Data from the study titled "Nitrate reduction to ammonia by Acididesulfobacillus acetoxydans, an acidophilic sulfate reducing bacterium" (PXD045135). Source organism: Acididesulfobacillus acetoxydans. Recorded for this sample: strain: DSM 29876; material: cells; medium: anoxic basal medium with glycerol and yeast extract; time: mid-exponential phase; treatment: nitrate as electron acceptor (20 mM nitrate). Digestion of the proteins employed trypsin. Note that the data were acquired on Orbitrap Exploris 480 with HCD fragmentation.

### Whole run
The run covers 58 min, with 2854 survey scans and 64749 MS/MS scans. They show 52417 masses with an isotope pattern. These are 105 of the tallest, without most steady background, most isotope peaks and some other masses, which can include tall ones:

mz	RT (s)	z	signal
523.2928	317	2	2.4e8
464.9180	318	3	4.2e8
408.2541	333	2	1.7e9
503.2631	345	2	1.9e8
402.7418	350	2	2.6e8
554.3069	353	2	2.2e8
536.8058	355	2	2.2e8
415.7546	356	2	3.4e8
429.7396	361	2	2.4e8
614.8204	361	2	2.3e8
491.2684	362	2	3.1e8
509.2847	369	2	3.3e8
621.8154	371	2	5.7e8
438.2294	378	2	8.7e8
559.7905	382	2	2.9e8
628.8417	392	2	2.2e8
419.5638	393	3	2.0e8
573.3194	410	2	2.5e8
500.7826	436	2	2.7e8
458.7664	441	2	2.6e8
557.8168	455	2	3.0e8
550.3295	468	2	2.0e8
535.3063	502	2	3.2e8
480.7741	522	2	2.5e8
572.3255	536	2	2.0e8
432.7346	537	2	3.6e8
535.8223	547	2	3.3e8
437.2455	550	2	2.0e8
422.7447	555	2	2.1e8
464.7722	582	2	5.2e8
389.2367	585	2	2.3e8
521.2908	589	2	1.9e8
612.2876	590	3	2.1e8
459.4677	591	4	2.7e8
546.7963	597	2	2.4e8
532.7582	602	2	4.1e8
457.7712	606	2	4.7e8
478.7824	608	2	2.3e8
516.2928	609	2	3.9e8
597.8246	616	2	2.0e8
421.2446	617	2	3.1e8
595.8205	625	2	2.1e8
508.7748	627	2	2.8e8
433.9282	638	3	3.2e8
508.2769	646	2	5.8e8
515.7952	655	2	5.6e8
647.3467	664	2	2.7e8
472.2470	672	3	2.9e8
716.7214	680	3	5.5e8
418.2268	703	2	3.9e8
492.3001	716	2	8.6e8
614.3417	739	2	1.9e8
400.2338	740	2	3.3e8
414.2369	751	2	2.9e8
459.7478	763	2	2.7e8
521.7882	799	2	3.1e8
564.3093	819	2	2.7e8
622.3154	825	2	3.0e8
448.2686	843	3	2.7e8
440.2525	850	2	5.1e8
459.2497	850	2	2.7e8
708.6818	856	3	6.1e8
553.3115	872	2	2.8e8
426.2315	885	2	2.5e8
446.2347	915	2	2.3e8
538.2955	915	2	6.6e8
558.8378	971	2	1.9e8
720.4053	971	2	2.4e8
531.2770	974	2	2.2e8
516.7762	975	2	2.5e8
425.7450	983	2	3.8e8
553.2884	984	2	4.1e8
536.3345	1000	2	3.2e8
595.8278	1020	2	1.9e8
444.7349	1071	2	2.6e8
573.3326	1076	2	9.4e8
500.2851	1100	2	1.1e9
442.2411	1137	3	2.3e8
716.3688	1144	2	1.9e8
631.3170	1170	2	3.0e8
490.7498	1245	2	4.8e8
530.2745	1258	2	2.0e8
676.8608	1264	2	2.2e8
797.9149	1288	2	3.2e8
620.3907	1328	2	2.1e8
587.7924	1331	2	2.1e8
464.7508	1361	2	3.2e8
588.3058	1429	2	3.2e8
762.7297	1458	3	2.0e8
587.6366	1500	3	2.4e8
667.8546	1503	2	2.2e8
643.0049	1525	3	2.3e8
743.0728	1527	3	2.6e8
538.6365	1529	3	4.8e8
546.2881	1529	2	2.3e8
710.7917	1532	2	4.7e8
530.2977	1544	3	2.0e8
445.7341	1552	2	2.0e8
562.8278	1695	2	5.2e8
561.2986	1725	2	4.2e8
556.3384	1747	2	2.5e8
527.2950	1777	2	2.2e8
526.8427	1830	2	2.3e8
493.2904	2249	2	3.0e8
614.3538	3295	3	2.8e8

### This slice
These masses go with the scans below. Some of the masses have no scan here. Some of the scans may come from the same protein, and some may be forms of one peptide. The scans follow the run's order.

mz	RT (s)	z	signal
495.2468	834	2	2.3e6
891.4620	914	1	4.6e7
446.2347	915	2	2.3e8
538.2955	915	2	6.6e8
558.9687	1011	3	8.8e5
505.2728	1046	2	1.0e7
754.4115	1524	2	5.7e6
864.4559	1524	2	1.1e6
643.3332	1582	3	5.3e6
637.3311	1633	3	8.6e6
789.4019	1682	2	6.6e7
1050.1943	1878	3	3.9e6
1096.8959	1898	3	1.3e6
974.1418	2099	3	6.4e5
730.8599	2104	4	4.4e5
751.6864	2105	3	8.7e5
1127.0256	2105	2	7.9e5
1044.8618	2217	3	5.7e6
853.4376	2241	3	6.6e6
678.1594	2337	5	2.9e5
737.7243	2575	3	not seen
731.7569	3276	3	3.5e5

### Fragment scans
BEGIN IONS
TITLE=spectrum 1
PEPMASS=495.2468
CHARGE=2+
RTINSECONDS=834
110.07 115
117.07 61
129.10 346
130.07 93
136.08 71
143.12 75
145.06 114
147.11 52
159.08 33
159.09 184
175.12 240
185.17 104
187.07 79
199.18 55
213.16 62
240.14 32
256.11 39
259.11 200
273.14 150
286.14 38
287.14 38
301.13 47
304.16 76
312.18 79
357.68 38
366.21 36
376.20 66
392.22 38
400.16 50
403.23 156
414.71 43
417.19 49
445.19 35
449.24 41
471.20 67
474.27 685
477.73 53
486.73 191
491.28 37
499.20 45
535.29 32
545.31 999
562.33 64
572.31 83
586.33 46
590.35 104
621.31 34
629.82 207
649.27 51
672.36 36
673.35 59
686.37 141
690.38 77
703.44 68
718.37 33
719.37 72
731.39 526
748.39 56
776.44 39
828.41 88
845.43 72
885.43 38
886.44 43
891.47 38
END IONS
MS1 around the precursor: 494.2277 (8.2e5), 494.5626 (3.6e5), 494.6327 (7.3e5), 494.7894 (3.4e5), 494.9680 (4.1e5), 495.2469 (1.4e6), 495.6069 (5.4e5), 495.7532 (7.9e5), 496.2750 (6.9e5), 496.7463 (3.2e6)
Fragment annotation: 175.12 [y1+], 304.16 [y2+], 403.23 [y3+], 474.27 [y4+], 545.31 [y5+], 731.39 [y6+], 845.43 [y7+], 145.06 [b2+], 259.11 [b3+], 445.19 [b4+], 287.14 [y2-NH3+], 357.68 [y6-NH3++], 828.41 [y7-NH3+], 414.71 [y7-NH3++], 885.43 [y8-NH3+], 499.20 [b5-NH3+], 117.07 [a2+], 417.19 [a4+], 486.73 [precursor-NH3++], 273.14 [internal NW-CO], 301.13 [internal NW], 159.09 [W immonium], 886.44 [y8-NH3+ isotope]
Leading candidate: SGNWAAVER
Probability: 0.99
Protein: Deoxyribose-phosphate aldolase (deoC, A0A8S0Y0U5)

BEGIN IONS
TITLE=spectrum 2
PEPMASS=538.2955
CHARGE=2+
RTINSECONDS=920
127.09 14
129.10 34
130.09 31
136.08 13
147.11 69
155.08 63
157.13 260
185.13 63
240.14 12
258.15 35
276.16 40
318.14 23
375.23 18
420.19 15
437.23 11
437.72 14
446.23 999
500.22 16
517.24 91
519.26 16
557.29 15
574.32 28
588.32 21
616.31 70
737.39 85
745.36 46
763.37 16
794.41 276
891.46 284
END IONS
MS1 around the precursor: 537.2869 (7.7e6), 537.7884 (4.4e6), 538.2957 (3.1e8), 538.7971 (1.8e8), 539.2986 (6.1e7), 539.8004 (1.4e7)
Fragment annotation: 147.11 [y1+], 276.16 [y2+], 375.23 [y3+], 574.32 [y5+], 737.39 [y6+], 794.41 [y7+], 891.46 [y8+], 446.23 [y8++], 185.13 [b2+], 129.10 [y1-H2O+], 130.09 [y1-NH3+], 258.15 [y2-H2O+], 557.29 [y5-NH3+], 437.23 [y8-H2O++], 437.72 [y8-NH3++], 157.13 [a2+], 127.09 [internal PG-CO], 155.08 [internal PG], 318.14 [internal PGY], 420.19 [internal GYQA], 517.24 [internal PGYQA], 616.31 [internal PGYQAV], 136.08 [Y immonium]
Leading candidate: AIPGYQAVEK
Probability: 0.99
Protein: Heme-binding protein A (DEACI_2838, A0A8S0Y3K4)

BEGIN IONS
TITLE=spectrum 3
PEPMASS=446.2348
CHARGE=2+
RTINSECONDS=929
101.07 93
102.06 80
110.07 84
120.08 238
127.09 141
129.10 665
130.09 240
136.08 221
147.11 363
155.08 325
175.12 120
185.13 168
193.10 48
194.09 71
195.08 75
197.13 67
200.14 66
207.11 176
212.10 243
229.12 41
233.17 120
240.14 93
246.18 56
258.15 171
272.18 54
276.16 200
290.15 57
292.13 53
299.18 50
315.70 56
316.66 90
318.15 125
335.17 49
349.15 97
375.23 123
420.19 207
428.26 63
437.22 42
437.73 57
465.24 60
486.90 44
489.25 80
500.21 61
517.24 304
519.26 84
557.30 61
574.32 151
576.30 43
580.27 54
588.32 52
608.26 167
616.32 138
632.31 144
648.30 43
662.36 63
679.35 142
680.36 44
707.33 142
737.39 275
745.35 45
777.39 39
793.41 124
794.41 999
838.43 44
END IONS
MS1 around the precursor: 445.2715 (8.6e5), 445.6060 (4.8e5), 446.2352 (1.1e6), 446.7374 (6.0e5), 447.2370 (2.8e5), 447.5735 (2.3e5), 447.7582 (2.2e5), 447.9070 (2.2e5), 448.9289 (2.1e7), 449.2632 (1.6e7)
Compared with scan 2, the neutral mass is about 184.12 Da lighter. The two peak together, so the shorter may have broken off the longer in the ion source. Shared peaks include scan 2's y1+, y2+, y3+, y5+, y6+ and y7+.
Fragment annotation: 147.11 [y1+], 276.16 [y2+], 375.23 [y3+], 574.32 [y5+], 737.39 [y6+], 794.41 [y7+], 155.08 [b2+], 318.15 [b3+], 517.24 [b5+], 616.32 [b6+], 745.35 [b7+], 129.10 [y1-H2O+], 130.09 [y1-NH3+], 258.15 [y2-H2O+], 557.30 [y5-NH3+], 777.39 [y7-NH3+], 500.21 [b5-NH3+], 127.09 [a2+], 290.15 [a3+], 489.25 [a5+], 588.32 [a6+], 229.12 [internal VE], 292.13 [internal YQ], 299.18 [internal QAV], 349.15 [internal GYQ], 420.19 [internal GYQA], 101.07 [Q immonium], 102.06 [E immonium], 136.08 [Y immonium]
Leading candidate: PGYQAVEK
Probability: 0.99
Protein: Heme-binding protein A (DEACI_2838, A0A8S0Y3K4)

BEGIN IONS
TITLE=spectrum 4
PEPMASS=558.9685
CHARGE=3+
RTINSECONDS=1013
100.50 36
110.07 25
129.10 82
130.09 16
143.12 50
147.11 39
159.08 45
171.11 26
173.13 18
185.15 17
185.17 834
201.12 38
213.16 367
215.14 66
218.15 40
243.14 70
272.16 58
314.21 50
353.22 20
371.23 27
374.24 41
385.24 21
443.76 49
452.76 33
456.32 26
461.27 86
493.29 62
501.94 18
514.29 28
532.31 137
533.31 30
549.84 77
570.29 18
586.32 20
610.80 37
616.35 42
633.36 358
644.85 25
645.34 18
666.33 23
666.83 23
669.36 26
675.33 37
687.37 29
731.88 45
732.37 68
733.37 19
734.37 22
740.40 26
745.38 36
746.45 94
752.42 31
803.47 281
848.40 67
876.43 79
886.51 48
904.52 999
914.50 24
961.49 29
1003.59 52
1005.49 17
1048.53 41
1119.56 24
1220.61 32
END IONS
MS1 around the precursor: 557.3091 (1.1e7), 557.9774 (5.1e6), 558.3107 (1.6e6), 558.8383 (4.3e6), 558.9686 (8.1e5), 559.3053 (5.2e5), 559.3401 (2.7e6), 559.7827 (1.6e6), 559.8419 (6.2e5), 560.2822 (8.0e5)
Fragment annotation: 147.11 [y1+], 848.40 [y7+], 961.49 [y8+], 1048.53 [y9+], 1119.56 [y10+], 1220.61 [y11+], 610.80 [y11++], 675.33 [y12++], 731.88 [y13++], 213.16 [b2+], 129.10 [y1-H2O+], 130.09 [y1-NH3+], 666.33 [y12-H2O++], 666.83 [y12-NH3++], 185.17 [a2+], 272.16 [internal ASL], 732.37 [y13++ isotope]
Leading candidate: VIIETASLGEEEKEK
Probability: 0.99
Protein: Deoxyribose-phosphate aldolase (deoC, A0A8S0Y0U5)
Looks chimeric with: LVTGLTASGVAK, charge 2, m/z 558.84; its peaks: 218.15 [y2+], 314.21 [b3+], 371.23 [b4+], 374.24 [y4+], 461.27 [y5+], 532.31 [y6+], 633.36 [y7+], 746.45 [y8+], 803.47 [y9+], 904.52 [y10+], 1003.59 [y11+]

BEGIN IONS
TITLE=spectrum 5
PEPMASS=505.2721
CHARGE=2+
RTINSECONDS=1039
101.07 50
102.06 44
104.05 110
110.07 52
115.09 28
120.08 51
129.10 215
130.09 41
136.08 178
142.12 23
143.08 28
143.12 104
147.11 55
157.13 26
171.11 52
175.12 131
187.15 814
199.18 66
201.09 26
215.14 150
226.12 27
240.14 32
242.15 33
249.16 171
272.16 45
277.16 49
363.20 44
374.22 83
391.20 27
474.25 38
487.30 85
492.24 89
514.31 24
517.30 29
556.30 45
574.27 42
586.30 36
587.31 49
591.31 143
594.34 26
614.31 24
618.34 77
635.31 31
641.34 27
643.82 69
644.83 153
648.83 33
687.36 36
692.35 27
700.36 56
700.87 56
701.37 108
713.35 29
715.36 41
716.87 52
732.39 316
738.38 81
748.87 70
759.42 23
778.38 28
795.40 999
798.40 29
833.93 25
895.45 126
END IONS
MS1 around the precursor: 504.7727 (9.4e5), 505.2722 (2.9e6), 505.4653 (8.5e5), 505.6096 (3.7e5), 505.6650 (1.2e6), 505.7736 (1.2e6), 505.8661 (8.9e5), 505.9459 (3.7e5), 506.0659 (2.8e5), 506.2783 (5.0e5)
Fragment annotation: 175.12 [y1+], 363.20 [y3+], 492.24 [y4+], 591.31 [y5+], 738.38 [y6+], 795.40 [y7+], 215.14 [b2+], 272.16 [b3+], 778.38 [y7-NH3+], 187.15 [a2+], 143.12 [internal IG-CO], 171.11 [internal IG], 102.06 [E immonium], 120.08 [F immonium]
Leading candidate: TIGFVETSR
Probability: 0.99
Protein: CobQ/CobB/MinD/ParA nucleotide binding domain protein (DEACI_4121, A0A8S0W5M2)
Looks chimeric with: IYNMIAQR, charge 2, m/z 504.77; its peaks: 277.16 [b2+], 374.22 [y3+], 487.30 [y4+], 618.34 [y5+], 732.39 [y6+], 895.45 [y7+]

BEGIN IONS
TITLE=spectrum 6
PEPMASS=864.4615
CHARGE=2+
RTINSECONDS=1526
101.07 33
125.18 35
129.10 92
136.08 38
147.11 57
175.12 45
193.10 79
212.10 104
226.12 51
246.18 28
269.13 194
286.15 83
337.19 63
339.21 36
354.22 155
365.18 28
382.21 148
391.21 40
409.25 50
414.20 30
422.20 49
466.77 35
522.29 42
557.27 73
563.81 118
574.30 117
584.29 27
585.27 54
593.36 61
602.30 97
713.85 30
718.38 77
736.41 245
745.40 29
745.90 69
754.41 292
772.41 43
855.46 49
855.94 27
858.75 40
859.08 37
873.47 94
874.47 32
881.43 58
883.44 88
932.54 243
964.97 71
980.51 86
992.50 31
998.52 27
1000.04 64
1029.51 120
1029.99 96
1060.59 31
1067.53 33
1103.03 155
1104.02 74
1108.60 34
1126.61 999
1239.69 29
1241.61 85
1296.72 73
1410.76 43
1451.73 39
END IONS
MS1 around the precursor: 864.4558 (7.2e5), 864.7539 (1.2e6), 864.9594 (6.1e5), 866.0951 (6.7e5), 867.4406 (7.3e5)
Fragment annotation: 147.11 [y1+], 246.18 [y2+], 409.25 [y3+], 736.41 [y6+], 873.47 [y7+], 1126.61 [y10+], 563.81 [y10++], 1239.69 [y11+], 1296.72 [y12+], 1410.76 [y13+], 754.41 [y14++], 602.30 [b6+], 992.50 [b10+], 129.10 [y1-H2O+], 745.90 [y14-NH3++], 584.29 [b6-H2O+], 585.27 [b6-NH3+], 193.10 [a2+], 574.30 [a6+], 855.94 [precursor-NH3++], 212.10 [internal PN], 269.13 [internal PNG], 382.21 [internal PNGL], 391.21 [internal PGVH], 136.08 [Y immonium]
Leading candidate: GYPNGLPGVHPMVYVK
Probability: 0.99
Protein: Heme-binding protein A (DEACI_2838, A0A8S0Y3K4)

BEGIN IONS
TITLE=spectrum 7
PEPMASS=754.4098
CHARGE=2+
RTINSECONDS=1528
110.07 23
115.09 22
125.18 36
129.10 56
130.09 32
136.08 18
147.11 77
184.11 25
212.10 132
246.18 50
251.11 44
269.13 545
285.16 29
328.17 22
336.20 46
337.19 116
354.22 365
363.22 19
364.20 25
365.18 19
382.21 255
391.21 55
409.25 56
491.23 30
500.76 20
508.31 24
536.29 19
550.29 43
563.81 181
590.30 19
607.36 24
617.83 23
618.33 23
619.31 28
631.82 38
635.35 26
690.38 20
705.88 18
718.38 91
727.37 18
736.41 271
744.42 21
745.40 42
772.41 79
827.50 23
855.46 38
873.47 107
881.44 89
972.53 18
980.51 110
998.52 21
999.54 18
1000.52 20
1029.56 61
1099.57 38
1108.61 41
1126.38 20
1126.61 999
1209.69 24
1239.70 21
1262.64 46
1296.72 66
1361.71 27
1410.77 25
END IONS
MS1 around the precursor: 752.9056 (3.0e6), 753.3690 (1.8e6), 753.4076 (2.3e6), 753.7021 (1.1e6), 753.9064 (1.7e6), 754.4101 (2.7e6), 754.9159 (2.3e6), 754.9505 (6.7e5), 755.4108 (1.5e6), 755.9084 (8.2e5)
Relative to scan 6, this peptide measures about 220.10 Da lighter. Recurring here: scan 6's y3+, y6+, y7+, y10+, y10++, y11+, y12+ and y13+.
Fragment annotation: 147.11 [y1+], 246.18 [y2+], 409.25 [y3+], 508.31 [y4+], 736.41 [y6+], 873.47 [y7+], 972.53 [y8+], 1029.56 [y9+], 1126.61 [y10+], 563.81 [y10++], 1239.70 [y11+], 1296.72 [y12+], 1410.77 [y13+], 705.88 [y13++], 212.10 [b2+], 269.13 [b3+], 382.21 [b4+], 635.35 [b7+], 772.41 [b8+], 1000.52 [b10+], 500.76 [b10++], 1099.57 [b11+], 550.29 [b11++], 1262.64 [b12+], 631.82 [b12++], 1361.71 [b13+], 129.10 [y1-H2O+], 130.09 [y1-NH3+], 251.11 [b3-H2O+], 364.20 [b4-H2O+], 365.18 [b4-NH3+], 618.33 [b7-NH3+], 184.11 [a2+], 354.22 [a4+], 607.36 [a7+], 744.42 [a8+], 745.40 [precursor-H2O++], 285.16 [internal NGL], 328.17 [internal PMV], 391.21 [internal PGVH], 491.23 [internal PMVY], 590.30 [internal PMVYV], 619.31 [internal PGVHPM], 110.07 [H immonium], 136.08 [Y immonium]
Leading candidate: PNGLPGVHPMVYVK
Probability: 0.99
Protein: Heme-binding protein A (DEACI_2838, A0A8S0Y3K4)

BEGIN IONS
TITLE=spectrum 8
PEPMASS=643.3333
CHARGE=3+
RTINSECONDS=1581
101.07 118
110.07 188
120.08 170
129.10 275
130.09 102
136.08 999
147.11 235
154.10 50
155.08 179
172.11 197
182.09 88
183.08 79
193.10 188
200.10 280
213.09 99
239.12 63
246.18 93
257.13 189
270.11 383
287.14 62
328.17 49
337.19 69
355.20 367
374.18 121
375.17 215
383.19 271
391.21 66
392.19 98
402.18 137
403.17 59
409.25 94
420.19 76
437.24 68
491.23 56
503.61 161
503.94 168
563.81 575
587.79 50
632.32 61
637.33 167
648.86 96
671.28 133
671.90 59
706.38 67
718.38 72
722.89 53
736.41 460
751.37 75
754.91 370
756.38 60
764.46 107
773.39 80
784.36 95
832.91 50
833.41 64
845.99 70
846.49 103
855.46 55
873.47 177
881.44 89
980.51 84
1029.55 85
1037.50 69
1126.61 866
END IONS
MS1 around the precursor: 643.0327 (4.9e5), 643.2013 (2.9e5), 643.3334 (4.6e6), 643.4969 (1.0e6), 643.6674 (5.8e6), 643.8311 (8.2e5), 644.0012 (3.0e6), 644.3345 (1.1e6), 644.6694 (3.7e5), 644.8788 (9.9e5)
Relative to scan 6, the neutral mass is about 200.07 Da heavier. The peaks in common include that scan's y1+, y2+, y3+, y6+, y7+, y10+ and y10++.
Fragment annotation: 147.11 [y1+], 246.18 [y2+], 409.25 [y3+], 736.41 [y6+], 873.47 [y7+], 437.24 [y7++], 1029.55 [y9+], 1126.61 [y10+], 563.81 [y10++], 648.86 [y12++], 706.38 [y13++], 754.91 [y14++], 200.10 [b2+], 257.13 [b3+], 420.19 [b4+], 129.10 [y1-H2O+], 130.09 [y1-NH3+], 182.09 [b2-H2O+], 183.08 [b2-NH3+], 239.12 [b3-H2O+], 402.18 [b4-H2O+], 671.28 [b7-H2O+], 784.36 [b8-H2O+], 1037.50 [b11-H2O+], 587.79 [b12-H2O++], 751.37 [b15-H2O++], 832.91 [b16-H2O++], 101.07 [a1+], 172.11 [a2+], 392.19 [a4+], 637.33 [precursor-H2O+++], 155.08 [internal PG], 213.09 [internal PN(deam)], 270.11 [internal PN(deam)G], 328.17 [internal PMV], 383.19 [internal PN(deam)GL], 391.21 [internal PGVH], 491.23 [internal PMVY], 110.07 [H immonium], 136.08 [Y immonium], 833.41 [b16-H2O++ isotope]
Leading candidate: QAGYPN(deam)GLPGVHPMVYVK
Probability: 0.98
Protein: Heme-binding protein A (DEACI_2838, A0A8S0Y3K4)

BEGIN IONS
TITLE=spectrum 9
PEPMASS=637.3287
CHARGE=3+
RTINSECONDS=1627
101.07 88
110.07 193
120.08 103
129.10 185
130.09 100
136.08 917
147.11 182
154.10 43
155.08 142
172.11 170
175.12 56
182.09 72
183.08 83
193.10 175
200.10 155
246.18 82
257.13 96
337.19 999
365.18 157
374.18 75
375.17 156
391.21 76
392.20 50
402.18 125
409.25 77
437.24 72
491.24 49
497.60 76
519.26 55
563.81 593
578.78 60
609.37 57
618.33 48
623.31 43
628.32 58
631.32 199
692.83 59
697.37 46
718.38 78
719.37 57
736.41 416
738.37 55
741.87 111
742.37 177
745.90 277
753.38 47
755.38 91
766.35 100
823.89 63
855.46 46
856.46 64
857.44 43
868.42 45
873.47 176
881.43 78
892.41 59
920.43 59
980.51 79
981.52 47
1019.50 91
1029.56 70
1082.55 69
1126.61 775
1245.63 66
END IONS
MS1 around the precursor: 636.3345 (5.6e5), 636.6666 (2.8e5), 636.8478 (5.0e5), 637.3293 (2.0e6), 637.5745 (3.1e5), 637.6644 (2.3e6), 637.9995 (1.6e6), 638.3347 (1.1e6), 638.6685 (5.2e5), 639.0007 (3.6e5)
Against scan 8, the neutral mass is about 18.01 Da lighter. Recurring here: scan 8's y2+, y3+, y6+, y7+, y7++, y9+, y10+ and y10++.
Fragment annotation: 147.11 [y1+], 246.18 [y2+], 409.25 [y3+], 736.41 [y6+], 873.47 [y7+], 437.24 [y7++], 1029.56 [y9+], 1126.61 [y10+], 563.81 [y10++], 183.08 [b2+], 129.10 [y1-H2O+], 130.09 [y1-NH3+], 697.37 [y13-NH3++], 745.90 [y14-NH3++], 766.35 [b8-H2O+], 920.43 [b10-H2O+], 1019.50 [b11-H2O+], 578.78 [b12-H2O++], 692.83 [b14-H2O++], 742.37 [b15-H2O++], 823.89 [b16-H2O++], 155.08 [a2+], 631.32 [precursor-H2O+++], 375.17 [internal YPN], 391.21 [internal PGVH], 101.07 [Q immonium], 110.07 [H immonium], 136.08 [Y immonium]
Leading candidate: (pyro)-QAGYPNGLPGVHPMVYVK
Probability: 0.90
Protein: Heme-binding protein A (DEACI_2838, A0A8S0Y3K4)

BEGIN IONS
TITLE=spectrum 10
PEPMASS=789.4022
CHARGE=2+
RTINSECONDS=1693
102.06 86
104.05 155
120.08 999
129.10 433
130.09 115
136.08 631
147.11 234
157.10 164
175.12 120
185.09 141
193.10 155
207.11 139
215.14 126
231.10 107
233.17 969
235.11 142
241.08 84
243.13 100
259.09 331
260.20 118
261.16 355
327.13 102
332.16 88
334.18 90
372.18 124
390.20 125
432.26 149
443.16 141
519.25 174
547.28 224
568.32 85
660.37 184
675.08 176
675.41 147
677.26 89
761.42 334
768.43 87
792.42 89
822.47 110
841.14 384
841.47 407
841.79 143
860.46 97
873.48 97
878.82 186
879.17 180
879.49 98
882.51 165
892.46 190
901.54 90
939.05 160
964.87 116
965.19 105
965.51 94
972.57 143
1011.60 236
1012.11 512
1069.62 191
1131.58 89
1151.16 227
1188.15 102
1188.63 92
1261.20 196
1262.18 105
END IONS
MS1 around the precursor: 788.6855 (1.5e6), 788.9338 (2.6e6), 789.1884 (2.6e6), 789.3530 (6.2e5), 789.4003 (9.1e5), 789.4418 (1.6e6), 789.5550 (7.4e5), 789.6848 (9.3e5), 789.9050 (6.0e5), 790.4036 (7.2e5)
Fragment annotation: 147.11 [y1+], 901.54 [y8+], 972.57 [y9+], 568.32 [y10++], 443.16 [b4+], 677.26 [b6+], 129.10 [y1-H2O+], 130.09 [y1-NH3+], 102.06 [E immonium], 104.05 [M immonium], 136.08 [Y immonium]
Leading candidate: (pyro)-QAMEYAIDKDALVK
Probability: 0.90
Protein: Heme-binding protein A (DEACI_2838, A0A8S0Y3K4)

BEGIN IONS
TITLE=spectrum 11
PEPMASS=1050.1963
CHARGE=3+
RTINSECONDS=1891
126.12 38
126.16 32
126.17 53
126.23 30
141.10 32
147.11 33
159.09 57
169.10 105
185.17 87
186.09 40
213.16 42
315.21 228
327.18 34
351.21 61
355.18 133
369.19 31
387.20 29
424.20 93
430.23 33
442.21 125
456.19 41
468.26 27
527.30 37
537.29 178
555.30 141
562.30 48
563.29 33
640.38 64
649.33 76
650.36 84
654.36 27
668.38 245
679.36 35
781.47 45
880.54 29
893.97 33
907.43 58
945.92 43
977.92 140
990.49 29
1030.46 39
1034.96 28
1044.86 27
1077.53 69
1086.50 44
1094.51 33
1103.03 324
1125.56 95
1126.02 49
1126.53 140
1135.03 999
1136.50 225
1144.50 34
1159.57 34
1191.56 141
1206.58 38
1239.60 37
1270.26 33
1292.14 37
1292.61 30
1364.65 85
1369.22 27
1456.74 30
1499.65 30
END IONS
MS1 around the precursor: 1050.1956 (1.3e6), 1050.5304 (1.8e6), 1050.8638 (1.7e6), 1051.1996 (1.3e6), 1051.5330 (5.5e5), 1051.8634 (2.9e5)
Fragment annotation: 147.11 [y1+], 315.21 [y3+], 430.23 [y4+], 1125.56 [y10+], 563.29 [y10++], 1239.60 [y11+], 907.43 [y16++], 1086.50 [y19++], 1135.03 [y20++], 1191.56 [y21++], 213.16 [b2+], 654.36 [b6+], 880.54 [b8+], 1103.03 [y20-CH4SO++], 1126.02 [y20-H2O++], 1126.53 [y20-NH3++], 1159.57 [y21-CH4SO++], 185.17 [a2+], 355.18 [internal PAW], 369.19 [internal WSI-H2O], 387.20 [internal WSI], 442.21 [internal PAWS], 456.19 [internal PPNM(ox)], 555.30 [internal PAWSI], 668.38 [internal PAWSIL], 159.09 [W immonium]
Leading candidate: IVPAWSILPPNM(ox)PGYQENPSGYKYDPAK
Probability: 0.90
Protein: Heme-binding protein A (DEACI_2838, A0A8S0Y3K4)

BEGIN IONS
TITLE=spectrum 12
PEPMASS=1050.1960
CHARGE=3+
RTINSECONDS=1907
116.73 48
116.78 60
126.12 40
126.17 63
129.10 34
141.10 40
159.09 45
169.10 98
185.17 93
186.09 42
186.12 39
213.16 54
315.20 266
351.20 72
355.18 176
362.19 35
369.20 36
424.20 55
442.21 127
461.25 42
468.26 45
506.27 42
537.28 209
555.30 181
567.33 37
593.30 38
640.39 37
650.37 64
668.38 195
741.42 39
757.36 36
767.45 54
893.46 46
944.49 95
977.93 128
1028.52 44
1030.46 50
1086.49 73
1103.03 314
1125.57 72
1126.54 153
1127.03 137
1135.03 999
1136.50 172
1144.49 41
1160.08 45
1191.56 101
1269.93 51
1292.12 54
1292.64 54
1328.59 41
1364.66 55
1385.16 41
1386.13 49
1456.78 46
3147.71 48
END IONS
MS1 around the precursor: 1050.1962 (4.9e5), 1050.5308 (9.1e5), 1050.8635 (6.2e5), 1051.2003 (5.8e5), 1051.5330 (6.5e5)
Same precursor as scan 11 and at about the same time. Shared peaks include that scan's b2+, y3+, y10+, y19++, y20++ and y21++.
Fragment annotation: 315.20 [y3+], 593.30 [y5+], 1028.52 [y9+], 1125.57 [y10+], 1086.49 [y19++], 1135.03 [y20++], 1191.56 [y21++], 213.16 [b2+], 567.33 [b5+], 767.45 [b7+], 129.10 [y1-H2O+], 1103.03 [y20-CH4SO++], 185.17 [a2+], 355.18 [internal PAW], 442.21 [internal PAWS], 555.30 [internal PAWSI], 668.38 [internal PAWSIL], 159.09 [W immonium]
Leading candidate: IVPAWSILPPNM(ox)PGYQENPSGYKYDPAK
Probability: 0.90
Protein: Heme-binding protein A (DEACI_2838, A0A8S0Y3K4)

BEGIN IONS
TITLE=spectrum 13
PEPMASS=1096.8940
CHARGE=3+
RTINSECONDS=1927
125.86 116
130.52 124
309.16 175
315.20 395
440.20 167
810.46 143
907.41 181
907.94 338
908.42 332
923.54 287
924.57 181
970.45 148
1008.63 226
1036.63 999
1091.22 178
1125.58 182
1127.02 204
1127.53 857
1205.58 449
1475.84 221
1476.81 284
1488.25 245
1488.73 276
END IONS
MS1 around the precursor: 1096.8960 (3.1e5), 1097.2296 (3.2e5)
Fragment annotation: 315.20 [y3+], 907.41 [y16++], 1127.02 [y20++], 810.46 [b7+], 923.54 [b8+], 1036.63 [b9+], 1475.84 [b13+], 1008.63 [a9+], 1091.22 [precursor-NH3+++], 440.20 [internal PPNM]
Leading candidate: RIVPAWSILPPNMPGYQENPSGYKYDPAK
Probability: 0.60
Competing matches: other - 0.40
Protein: Heme-binding protein A (DEACI_2838, A0A8S0Y3K4), if the peptide is right

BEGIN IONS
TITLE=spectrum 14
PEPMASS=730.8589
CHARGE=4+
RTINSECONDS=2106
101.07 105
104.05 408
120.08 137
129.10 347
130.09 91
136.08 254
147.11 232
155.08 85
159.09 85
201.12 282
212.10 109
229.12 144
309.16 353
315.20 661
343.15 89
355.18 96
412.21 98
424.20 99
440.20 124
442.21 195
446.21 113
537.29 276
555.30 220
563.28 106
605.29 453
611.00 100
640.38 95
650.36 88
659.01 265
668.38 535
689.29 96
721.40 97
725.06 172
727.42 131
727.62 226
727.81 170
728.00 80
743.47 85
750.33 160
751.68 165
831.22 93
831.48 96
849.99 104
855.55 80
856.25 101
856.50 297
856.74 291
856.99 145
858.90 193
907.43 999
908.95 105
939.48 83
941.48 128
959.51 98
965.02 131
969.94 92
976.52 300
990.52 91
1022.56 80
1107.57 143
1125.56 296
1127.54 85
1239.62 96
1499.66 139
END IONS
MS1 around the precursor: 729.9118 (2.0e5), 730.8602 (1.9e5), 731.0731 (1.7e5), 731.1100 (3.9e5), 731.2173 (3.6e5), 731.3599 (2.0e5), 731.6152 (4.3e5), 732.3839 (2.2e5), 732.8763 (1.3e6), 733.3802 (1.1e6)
Relative to scan 11, the neutral mass is about 228.16 Da lighter. Shared peaks include scan 11's y1+, y3+, y10+, y10++, y11+ and y16++.
Fragment annotation: 147.11 [y1+], 315.20 [y3+], 941.48 [y8+], 1125.56 [y10+], 563.28 [y10++], 1239.62 [y11+], 858.90 [y15++], 907.43 [y16++], 605.29 [y16+++], 751.68 [y20+++], 355.18 [b3+], 442.21 [b4+], 555.30 [b5+], 668.38 [b6+], 976.52 [b9+], 1107.57 [b10+], 129.10 [y1-H2O+], 130.09 [y1-NH3+], 201.12 [y2-NH3+], 424.20 [b4-H2O+], 537.29 [b5-H2O+], 650.36 [b6-H2O+], 959.51 [b9-NH3+], 640.38 [a6+], 155.08 [internal PG], 212.10 [internal PN], 309.16 [internal PPN], 343.15 [internal PNM], 440.20 [internal PPNM], 446.21 [internal PGYQ], 689.29 [internal PGYQEN], 101.07 [Q immonium], 104.05 [M immonium], 136.08 [Y immonium], 159.09 [W immonium]
Leading candidate: PAWSILPPNMPGYQENPSGYKYDPAK
Probability: 0.99
Protein: Heme-binding protein A (DEACI_2838, A0A8S0Y3K4)

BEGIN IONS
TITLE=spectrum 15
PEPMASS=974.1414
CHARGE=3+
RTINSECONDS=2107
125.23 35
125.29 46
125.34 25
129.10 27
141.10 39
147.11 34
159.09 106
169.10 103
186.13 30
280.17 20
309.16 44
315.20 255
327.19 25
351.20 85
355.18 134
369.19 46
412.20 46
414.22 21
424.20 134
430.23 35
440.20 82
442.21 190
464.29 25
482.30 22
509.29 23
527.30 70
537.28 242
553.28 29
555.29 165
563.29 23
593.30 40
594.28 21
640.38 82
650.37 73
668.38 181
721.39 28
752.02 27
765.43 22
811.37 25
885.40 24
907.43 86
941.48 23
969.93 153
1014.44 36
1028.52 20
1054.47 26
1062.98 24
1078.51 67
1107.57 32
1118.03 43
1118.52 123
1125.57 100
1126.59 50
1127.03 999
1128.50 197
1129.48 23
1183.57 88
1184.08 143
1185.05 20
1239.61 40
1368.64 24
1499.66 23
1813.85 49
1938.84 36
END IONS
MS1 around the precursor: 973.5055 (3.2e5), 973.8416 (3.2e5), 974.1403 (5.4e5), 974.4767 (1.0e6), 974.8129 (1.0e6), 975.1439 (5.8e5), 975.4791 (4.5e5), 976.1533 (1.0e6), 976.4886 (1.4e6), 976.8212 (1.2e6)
The same neutral mass as scan 14, at another charge and at about the same time. The peaks in common include scan 14's b10+, y1+, y3+, y8+, y10+, y10++, y11+ and y16++.
Fragment annotation: 147.11 [y1+], 315.20 [y3+], 430.23 [y4+], 593.30 [y5+], 721.39 [y6+], 941.48 [y8+], 1028.52 [y9+], 1125.57 [y10+], 563.29 [y10++], 1239.61 [y11+], 1368.64 [y12+], 1813.85 [y16+], 907.43 [y16++], 1078.51 [y19++], 1127.03 [y20++], 1183.57 [y21++], 169.10 [b2+], 355.18 [b3+], 442.21 [b4+], 555.29 [b5+], 668.38 [b6+], 765.43 [b7+], 1107.57 [b10+], 129.10 [y1-H2O+], 1118.52 [y20-NH3++], 424.20 [b4-H2O+], 537.28 [b5-H2O+], 650.37 [b6-H2O+], 141.10 [a2+], 327.19 [a3+], 414.22 [a4+], 527.30 [a5+], 640.38 [a6+], 309.16 [internal PPN], 440.20 [internal PPNM], 159.09 [W immonium], 1184.08 [y21++ isotope]
Leading candidate: PAWSILPPNMPGYQENPSGYKYDPAK
Probability: 0.99
Protein: Heme-binding protein A (DEACI_2838, A0A8S0Y3K4)

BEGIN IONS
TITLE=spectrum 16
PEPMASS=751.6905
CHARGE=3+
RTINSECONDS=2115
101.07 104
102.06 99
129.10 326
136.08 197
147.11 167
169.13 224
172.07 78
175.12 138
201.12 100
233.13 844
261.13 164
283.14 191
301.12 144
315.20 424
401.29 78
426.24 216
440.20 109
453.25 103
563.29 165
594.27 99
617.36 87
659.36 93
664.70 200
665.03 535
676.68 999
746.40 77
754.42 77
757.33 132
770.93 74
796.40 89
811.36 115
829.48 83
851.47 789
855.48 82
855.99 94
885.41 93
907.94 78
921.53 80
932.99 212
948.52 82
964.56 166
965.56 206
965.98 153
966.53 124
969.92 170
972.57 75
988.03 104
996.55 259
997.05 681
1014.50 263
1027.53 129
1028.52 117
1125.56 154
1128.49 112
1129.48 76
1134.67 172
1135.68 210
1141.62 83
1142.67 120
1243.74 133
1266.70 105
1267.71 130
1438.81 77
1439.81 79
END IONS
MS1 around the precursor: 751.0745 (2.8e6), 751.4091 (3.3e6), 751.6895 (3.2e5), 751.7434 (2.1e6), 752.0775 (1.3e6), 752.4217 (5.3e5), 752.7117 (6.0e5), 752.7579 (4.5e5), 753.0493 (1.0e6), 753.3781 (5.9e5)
Compared with scan 15, the neutral mass is about 667.35 Da lighter. Recurring here: that scan's y1+, y3+, y9+, y10+ and y10++.
Fragment annotation: 147.11 [y1+], 315.20 [y3+], 1028.52 [y9+], 1125.56 [y10+], 563.29 [y10++], 440.20 [b4+], 594.27 [b6+], 757.33 [b7+], 885.41 [b8+], 1128.49 [b10+], 969.92 [b17++], 129.10 [y1-H2O+], 201.12 [y2-NH3+], 101.07 [Q immonium], 102.06 [E immonium], 136.08 [Y immonium]
Leading candidate: PPNMPGYQENPSGYKYDPAK
Probability: 0.90
Protein: Heme-binding protein A (DEACI_2838, A0A8S0Y3K4)

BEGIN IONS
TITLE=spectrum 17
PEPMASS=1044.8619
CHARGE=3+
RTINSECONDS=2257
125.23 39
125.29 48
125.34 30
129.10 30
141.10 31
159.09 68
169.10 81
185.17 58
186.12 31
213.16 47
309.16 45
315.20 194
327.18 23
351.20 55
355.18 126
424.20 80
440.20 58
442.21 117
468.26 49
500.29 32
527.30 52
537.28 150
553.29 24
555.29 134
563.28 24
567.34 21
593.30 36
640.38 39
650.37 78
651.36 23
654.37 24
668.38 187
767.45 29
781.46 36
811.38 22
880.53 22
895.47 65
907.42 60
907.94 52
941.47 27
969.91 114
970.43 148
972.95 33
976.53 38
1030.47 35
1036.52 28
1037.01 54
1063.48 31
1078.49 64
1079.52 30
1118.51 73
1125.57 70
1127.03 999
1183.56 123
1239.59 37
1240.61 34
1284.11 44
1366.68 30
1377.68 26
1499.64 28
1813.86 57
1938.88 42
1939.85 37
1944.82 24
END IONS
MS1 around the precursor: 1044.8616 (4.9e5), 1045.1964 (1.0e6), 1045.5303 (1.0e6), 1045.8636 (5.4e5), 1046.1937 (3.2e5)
Relative to scan 12, the neutral mass is about 16.00 Da lighter. Recurring here: that scan's b2+, b5+, b7+, y3+, y5+ and y10+. Shifted by that mass, divided by the ion's charge: scan 12's y19++ to 1078.49, y20++ to 1127.03, y21++ to 1183.56.
Fragment annotation: 315.20 [y3+], 593.30 [y5+], 941.47 [y8+], 1125.57 [y10+], 563.28 [y10++], 1239.59 [y11+], 1813.86 [y16+], 907.42 [y16++], 972.95 [y17++], 1078.49 [y19++], 1127.03 [y20++], 1183.56 [y21++], 213.16 [b2+], 567.34 [b5+], 654.37 [b6+], 767.45 [b7+], 880.53 [b8+], 129.10 [y1-H2O+], 1118.51 [y20-NH3++], 185.17 [a2+], 141.10 [internal PA-CO], 169.10 [internal PA], 309.16 [internal PPN], 355.18 [internal PAW], 440.20 [internal PPNM], 442.21 [internal PAWS], 500.29 [internal WSIL], 555.29 [internal PAWSI], 668.38 [internal PAWSIL], 159.09 [W immonium]
Leading candidate: IVPAWSILPPNMPGYQENPSGYKYDPAK
Probability: 0.90
Protein: Heme-binding protein A (DEACI_2838, A0A8S0Y3K4)

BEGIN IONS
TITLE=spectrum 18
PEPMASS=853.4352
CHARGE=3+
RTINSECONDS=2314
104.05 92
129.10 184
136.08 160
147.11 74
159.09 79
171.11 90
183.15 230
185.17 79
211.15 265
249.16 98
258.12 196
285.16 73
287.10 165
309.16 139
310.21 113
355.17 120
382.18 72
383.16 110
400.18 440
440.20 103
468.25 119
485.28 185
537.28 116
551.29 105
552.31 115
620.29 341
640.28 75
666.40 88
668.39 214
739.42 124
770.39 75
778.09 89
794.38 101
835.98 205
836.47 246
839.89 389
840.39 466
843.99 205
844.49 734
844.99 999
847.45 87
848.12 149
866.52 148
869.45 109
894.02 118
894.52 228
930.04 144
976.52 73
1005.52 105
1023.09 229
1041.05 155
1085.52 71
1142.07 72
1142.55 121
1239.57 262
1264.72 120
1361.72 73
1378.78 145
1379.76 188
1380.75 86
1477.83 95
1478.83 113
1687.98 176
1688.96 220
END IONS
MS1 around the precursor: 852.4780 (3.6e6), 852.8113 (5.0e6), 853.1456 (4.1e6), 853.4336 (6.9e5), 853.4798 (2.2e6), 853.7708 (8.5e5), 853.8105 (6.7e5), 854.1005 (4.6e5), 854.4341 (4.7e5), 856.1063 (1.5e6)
Relative to scan 17, the neutral mass is about 574.28 Da lighter. Shifted by that mass, divided by the ion's charge: that scan's y10+ to 551.29 (y5+ here), y16+ to 1239.57 (y11+ here), y16++ to 620.29 (y11++ here), y20++ to 839.89 (y15++ here).
Fragment annotation: 147.11 [y1+], 551.29 [y5+], 794.38 [y7+], 1239.57 [y11+], 620.29 [y11++], 839.89 [y15++], 310.21 [b3+], 129.10 [y1-H2O+], 185.17 [a2+], 104.05 [M immonium], 136.08 [Y immonium], 159.09 [W immonium], 840.39 [y15++ isotope]
Leading candidate: IVPAWSILPPNMPGYQENPSGYK
Probability: 0.90
Protein: Heme-binding protein A (DEACI_2838, A0A8S0Y3K4)

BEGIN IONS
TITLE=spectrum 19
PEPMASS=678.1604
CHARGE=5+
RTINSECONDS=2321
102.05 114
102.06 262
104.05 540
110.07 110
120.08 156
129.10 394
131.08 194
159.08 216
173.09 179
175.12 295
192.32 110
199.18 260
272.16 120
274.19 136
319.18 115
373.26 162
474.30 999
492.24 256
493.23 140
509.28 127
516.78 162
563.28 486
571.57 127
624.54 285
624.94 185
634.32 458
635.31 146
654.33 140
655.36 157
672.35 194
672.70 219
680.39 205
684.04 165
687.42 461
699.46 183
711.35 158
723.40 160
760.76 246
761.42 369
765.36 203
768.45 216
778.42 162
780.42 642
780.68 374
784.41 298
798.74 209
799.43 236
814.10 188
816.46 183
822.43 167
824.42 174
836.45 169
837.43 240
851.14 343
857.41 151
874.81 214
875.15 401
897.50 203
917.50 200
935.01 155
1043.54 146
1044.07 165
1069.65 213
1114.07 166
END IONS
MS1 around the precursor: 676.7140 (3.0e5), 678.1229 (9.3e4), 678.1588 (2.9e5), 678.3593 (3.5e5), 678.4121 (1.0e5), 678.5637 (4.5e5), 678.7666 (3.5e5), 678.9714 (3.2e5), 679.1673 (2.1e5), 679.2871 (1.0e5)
Fragment annotation: no assignments
Leading candidate: no reliable match

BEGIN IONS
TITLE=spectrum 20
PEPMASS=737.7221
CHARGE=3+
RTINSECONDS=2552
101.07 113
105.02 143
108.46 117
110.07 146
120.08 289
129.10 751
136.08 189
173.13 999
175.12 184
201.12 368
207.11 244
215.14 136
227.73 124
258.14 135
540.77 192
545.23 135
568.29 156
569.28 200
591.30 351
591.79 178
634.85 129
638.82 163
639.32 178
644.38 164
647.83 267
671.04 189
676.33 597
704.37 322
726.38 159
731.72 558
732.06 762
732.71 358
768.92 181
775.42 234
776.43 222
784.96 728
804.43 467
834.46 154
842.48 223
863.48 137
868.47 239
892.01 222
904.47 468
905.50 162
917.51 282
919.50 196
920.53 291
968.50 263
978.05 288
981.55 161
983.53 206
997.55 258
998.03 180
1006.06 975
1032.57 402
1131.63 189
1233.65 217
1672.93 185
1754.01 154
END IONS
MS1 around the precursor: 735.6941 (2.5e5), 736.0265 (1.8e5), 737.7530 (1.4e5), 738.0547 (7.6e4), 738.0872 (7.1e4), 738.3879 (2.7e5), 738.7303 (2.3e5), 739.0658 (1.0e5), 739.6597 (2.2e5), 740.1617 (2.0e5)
Fragment annotation: 175.12 [y1+], 676.33 [y6+], 804.43 [y7+], 917.51 [y8+], 1131.63 [y10+], 634.85 [y11++], 983.53 [y17++], 545.23 [b5+], 540.77 [b9++], 591.30 [b10++], 647.83 [b11++], 704.37 [b12++], 868.47 [b15++], 638.82 [b11-H2O++], 639.32 [b11-NH3++], 731.72 [precursor-H2O+++], 110.07 [H immonium]
Leading candidate: MNLADRIEHTLLKAEATER
Probability: 0.90
Protein: Deoxyribose-phosphate aldolase (deoC, A0A8S0Y0U5)

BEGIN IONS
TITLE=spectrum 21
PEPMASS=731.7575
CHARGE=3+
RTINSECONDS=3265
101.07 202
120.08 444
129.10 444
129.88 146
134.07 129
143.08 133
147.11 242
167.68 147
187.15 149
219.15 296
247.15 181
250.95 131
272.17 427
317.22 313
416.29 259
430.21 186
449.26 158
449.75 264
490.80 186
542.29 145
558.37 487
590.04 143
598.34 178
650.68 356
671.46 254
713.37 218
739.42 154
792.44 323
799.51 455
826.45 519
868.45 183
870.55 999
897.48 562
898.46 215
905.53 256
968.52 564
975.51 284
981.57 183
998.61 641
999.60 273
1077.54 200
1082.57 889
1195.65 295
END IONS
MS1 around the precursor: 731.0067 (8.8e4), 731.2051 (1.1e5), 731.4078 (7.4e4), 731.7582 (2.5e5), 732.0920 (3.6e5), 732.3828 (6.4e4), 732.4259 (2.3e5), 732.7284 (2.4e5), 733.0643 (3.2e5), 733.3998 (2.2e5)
Fragment annotation: 147.11 [y1+], 317.22 [y3+], 416.29 [y4+], 558.37 [y6+], 671.46 [y7+], 799.51 [y8+], 870.55 [y9+], 998.61 [y10+], 713.37 [b6+], 826.45 [b7+], 897.48 [b8+], 968.52 [b9+], 1082.57 [b10+], 1195.65 [b11+], 598.34 [b11++], 129.10 [y1-H2O+], 981.57 [y10-NH3+], 143.08 [internal AA], 101.07 [Q immonium]
Leading candidate: NDIRDVLAANIQAQLAAVGIK
Probability: 0.99
Protein: Heme-binding protein A (DEACI_2838, A0A8S0Y3K4)

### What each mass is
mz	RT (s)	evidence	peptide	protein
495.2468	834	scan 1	SGNWAAVER	deoC
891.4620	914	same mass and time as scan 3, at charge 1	PGYQAVEK	Heme-binding protein A (A0A8S0Y3K4)
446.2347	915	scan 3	PGYQAVEK	Heme-binding protein A (A0A8S0Y3K4)
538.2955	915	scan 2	AIPGYQAVEK	Heme-binding protein A (A0A8S0Y3K4)
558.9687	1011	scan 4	VIIETASLGEEEKEK	deoC
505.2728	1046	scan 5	TIGFVETSR	CobQ/CobB/MinD/ParA nucleotide binding domain protein (A0A8S0W5M2)
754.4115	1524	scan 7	PNGLPGVHPMVYVK	Heme-binding protein A (A0A8S0Y3K4)
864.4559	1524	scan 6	GYPNGLPGVHPMVYVK	Heme-binding protein A (A0A8S0Y3K4)
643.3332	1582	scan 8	QAGYPN(deam)GLPGVHPMVYVK	Heme-binding protein A (A0A8S0Y3K4)
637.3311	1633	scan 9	(pyro)-QAGYPNGLPGVHPMVYVK	Heme-binding protein A (A0A8S0Y3K4)
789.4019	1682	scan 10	(pyro)-QAMEYAIDKDALVK	Heme-binding protein A (A0A8S0Y3K4)
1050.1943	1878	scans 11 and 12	IVPAWSILPPNM(ox)PGYQENPSGYKYDPAK	Heme-binding protein A (A0A8S0Y3K4)
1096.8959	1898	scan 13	RIVPAWSILPPNMPGYQENPSGYKYDPAK (uncertain)	Heme-binding protein A (A0A8S0Y3K4), if the peptide is right
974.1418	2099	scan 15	PAWSILPPNMPGYQENPSGYKYDPAK	Heme-binding protein A (A0A8S0Y3K4)
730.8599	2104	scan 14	PAWSILPPNMPGYQENPSGYKYDPAK	Heme-binding protein A (A0A8S0Y3K4)
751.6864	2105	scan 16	PPNMPGYQENPSGYKYDPAK	Heme-binding protein A (A0A8S0Y3K4)
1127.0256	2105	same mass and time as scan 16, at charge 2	PPNMPGYQENPSGYKYDPAK	Heme-binding protein A (A0A8S0Y3K4)
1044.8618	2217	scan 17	IVPAWSILPPNMPGYQENPSGYKYDPAK	Heme-binding protein A (A0A8S0Y3K4)
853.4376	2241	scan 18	IVPAWSILPPNMPGYQENPSGYK	Heme-binding protein A (A0A8S0Y3K4)
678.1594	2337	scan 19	unassigned	-
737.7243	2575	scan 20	MNLADRIEHTLLKAEATER	deoC
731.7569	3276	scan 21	NDIRDVLAANIQAQLAAVGIK	Heme-binding protein A (A0A8S0Y3K4)

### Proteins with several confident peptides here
- Scans 1, 4 and 20: 3 peptides of Deoxyribose-phosphate aldolase (deoC, A0A8S0Y0U5). These scans cover residues 1-19, 99-107 and 125-139 of its 214 residues.
- Scans 2, 3, 6, 7, 8, 9, 10, 11, 12, 14, 15, 16, 17, 18 and 21: 11 peptides of Heme-binding protein A (DEACI_2838, A0A8S0Y3K4). These scans cover residues 334-347, 353-380, 387-425 and 501-510 of its 564 residues. Scan 13 may belong here too.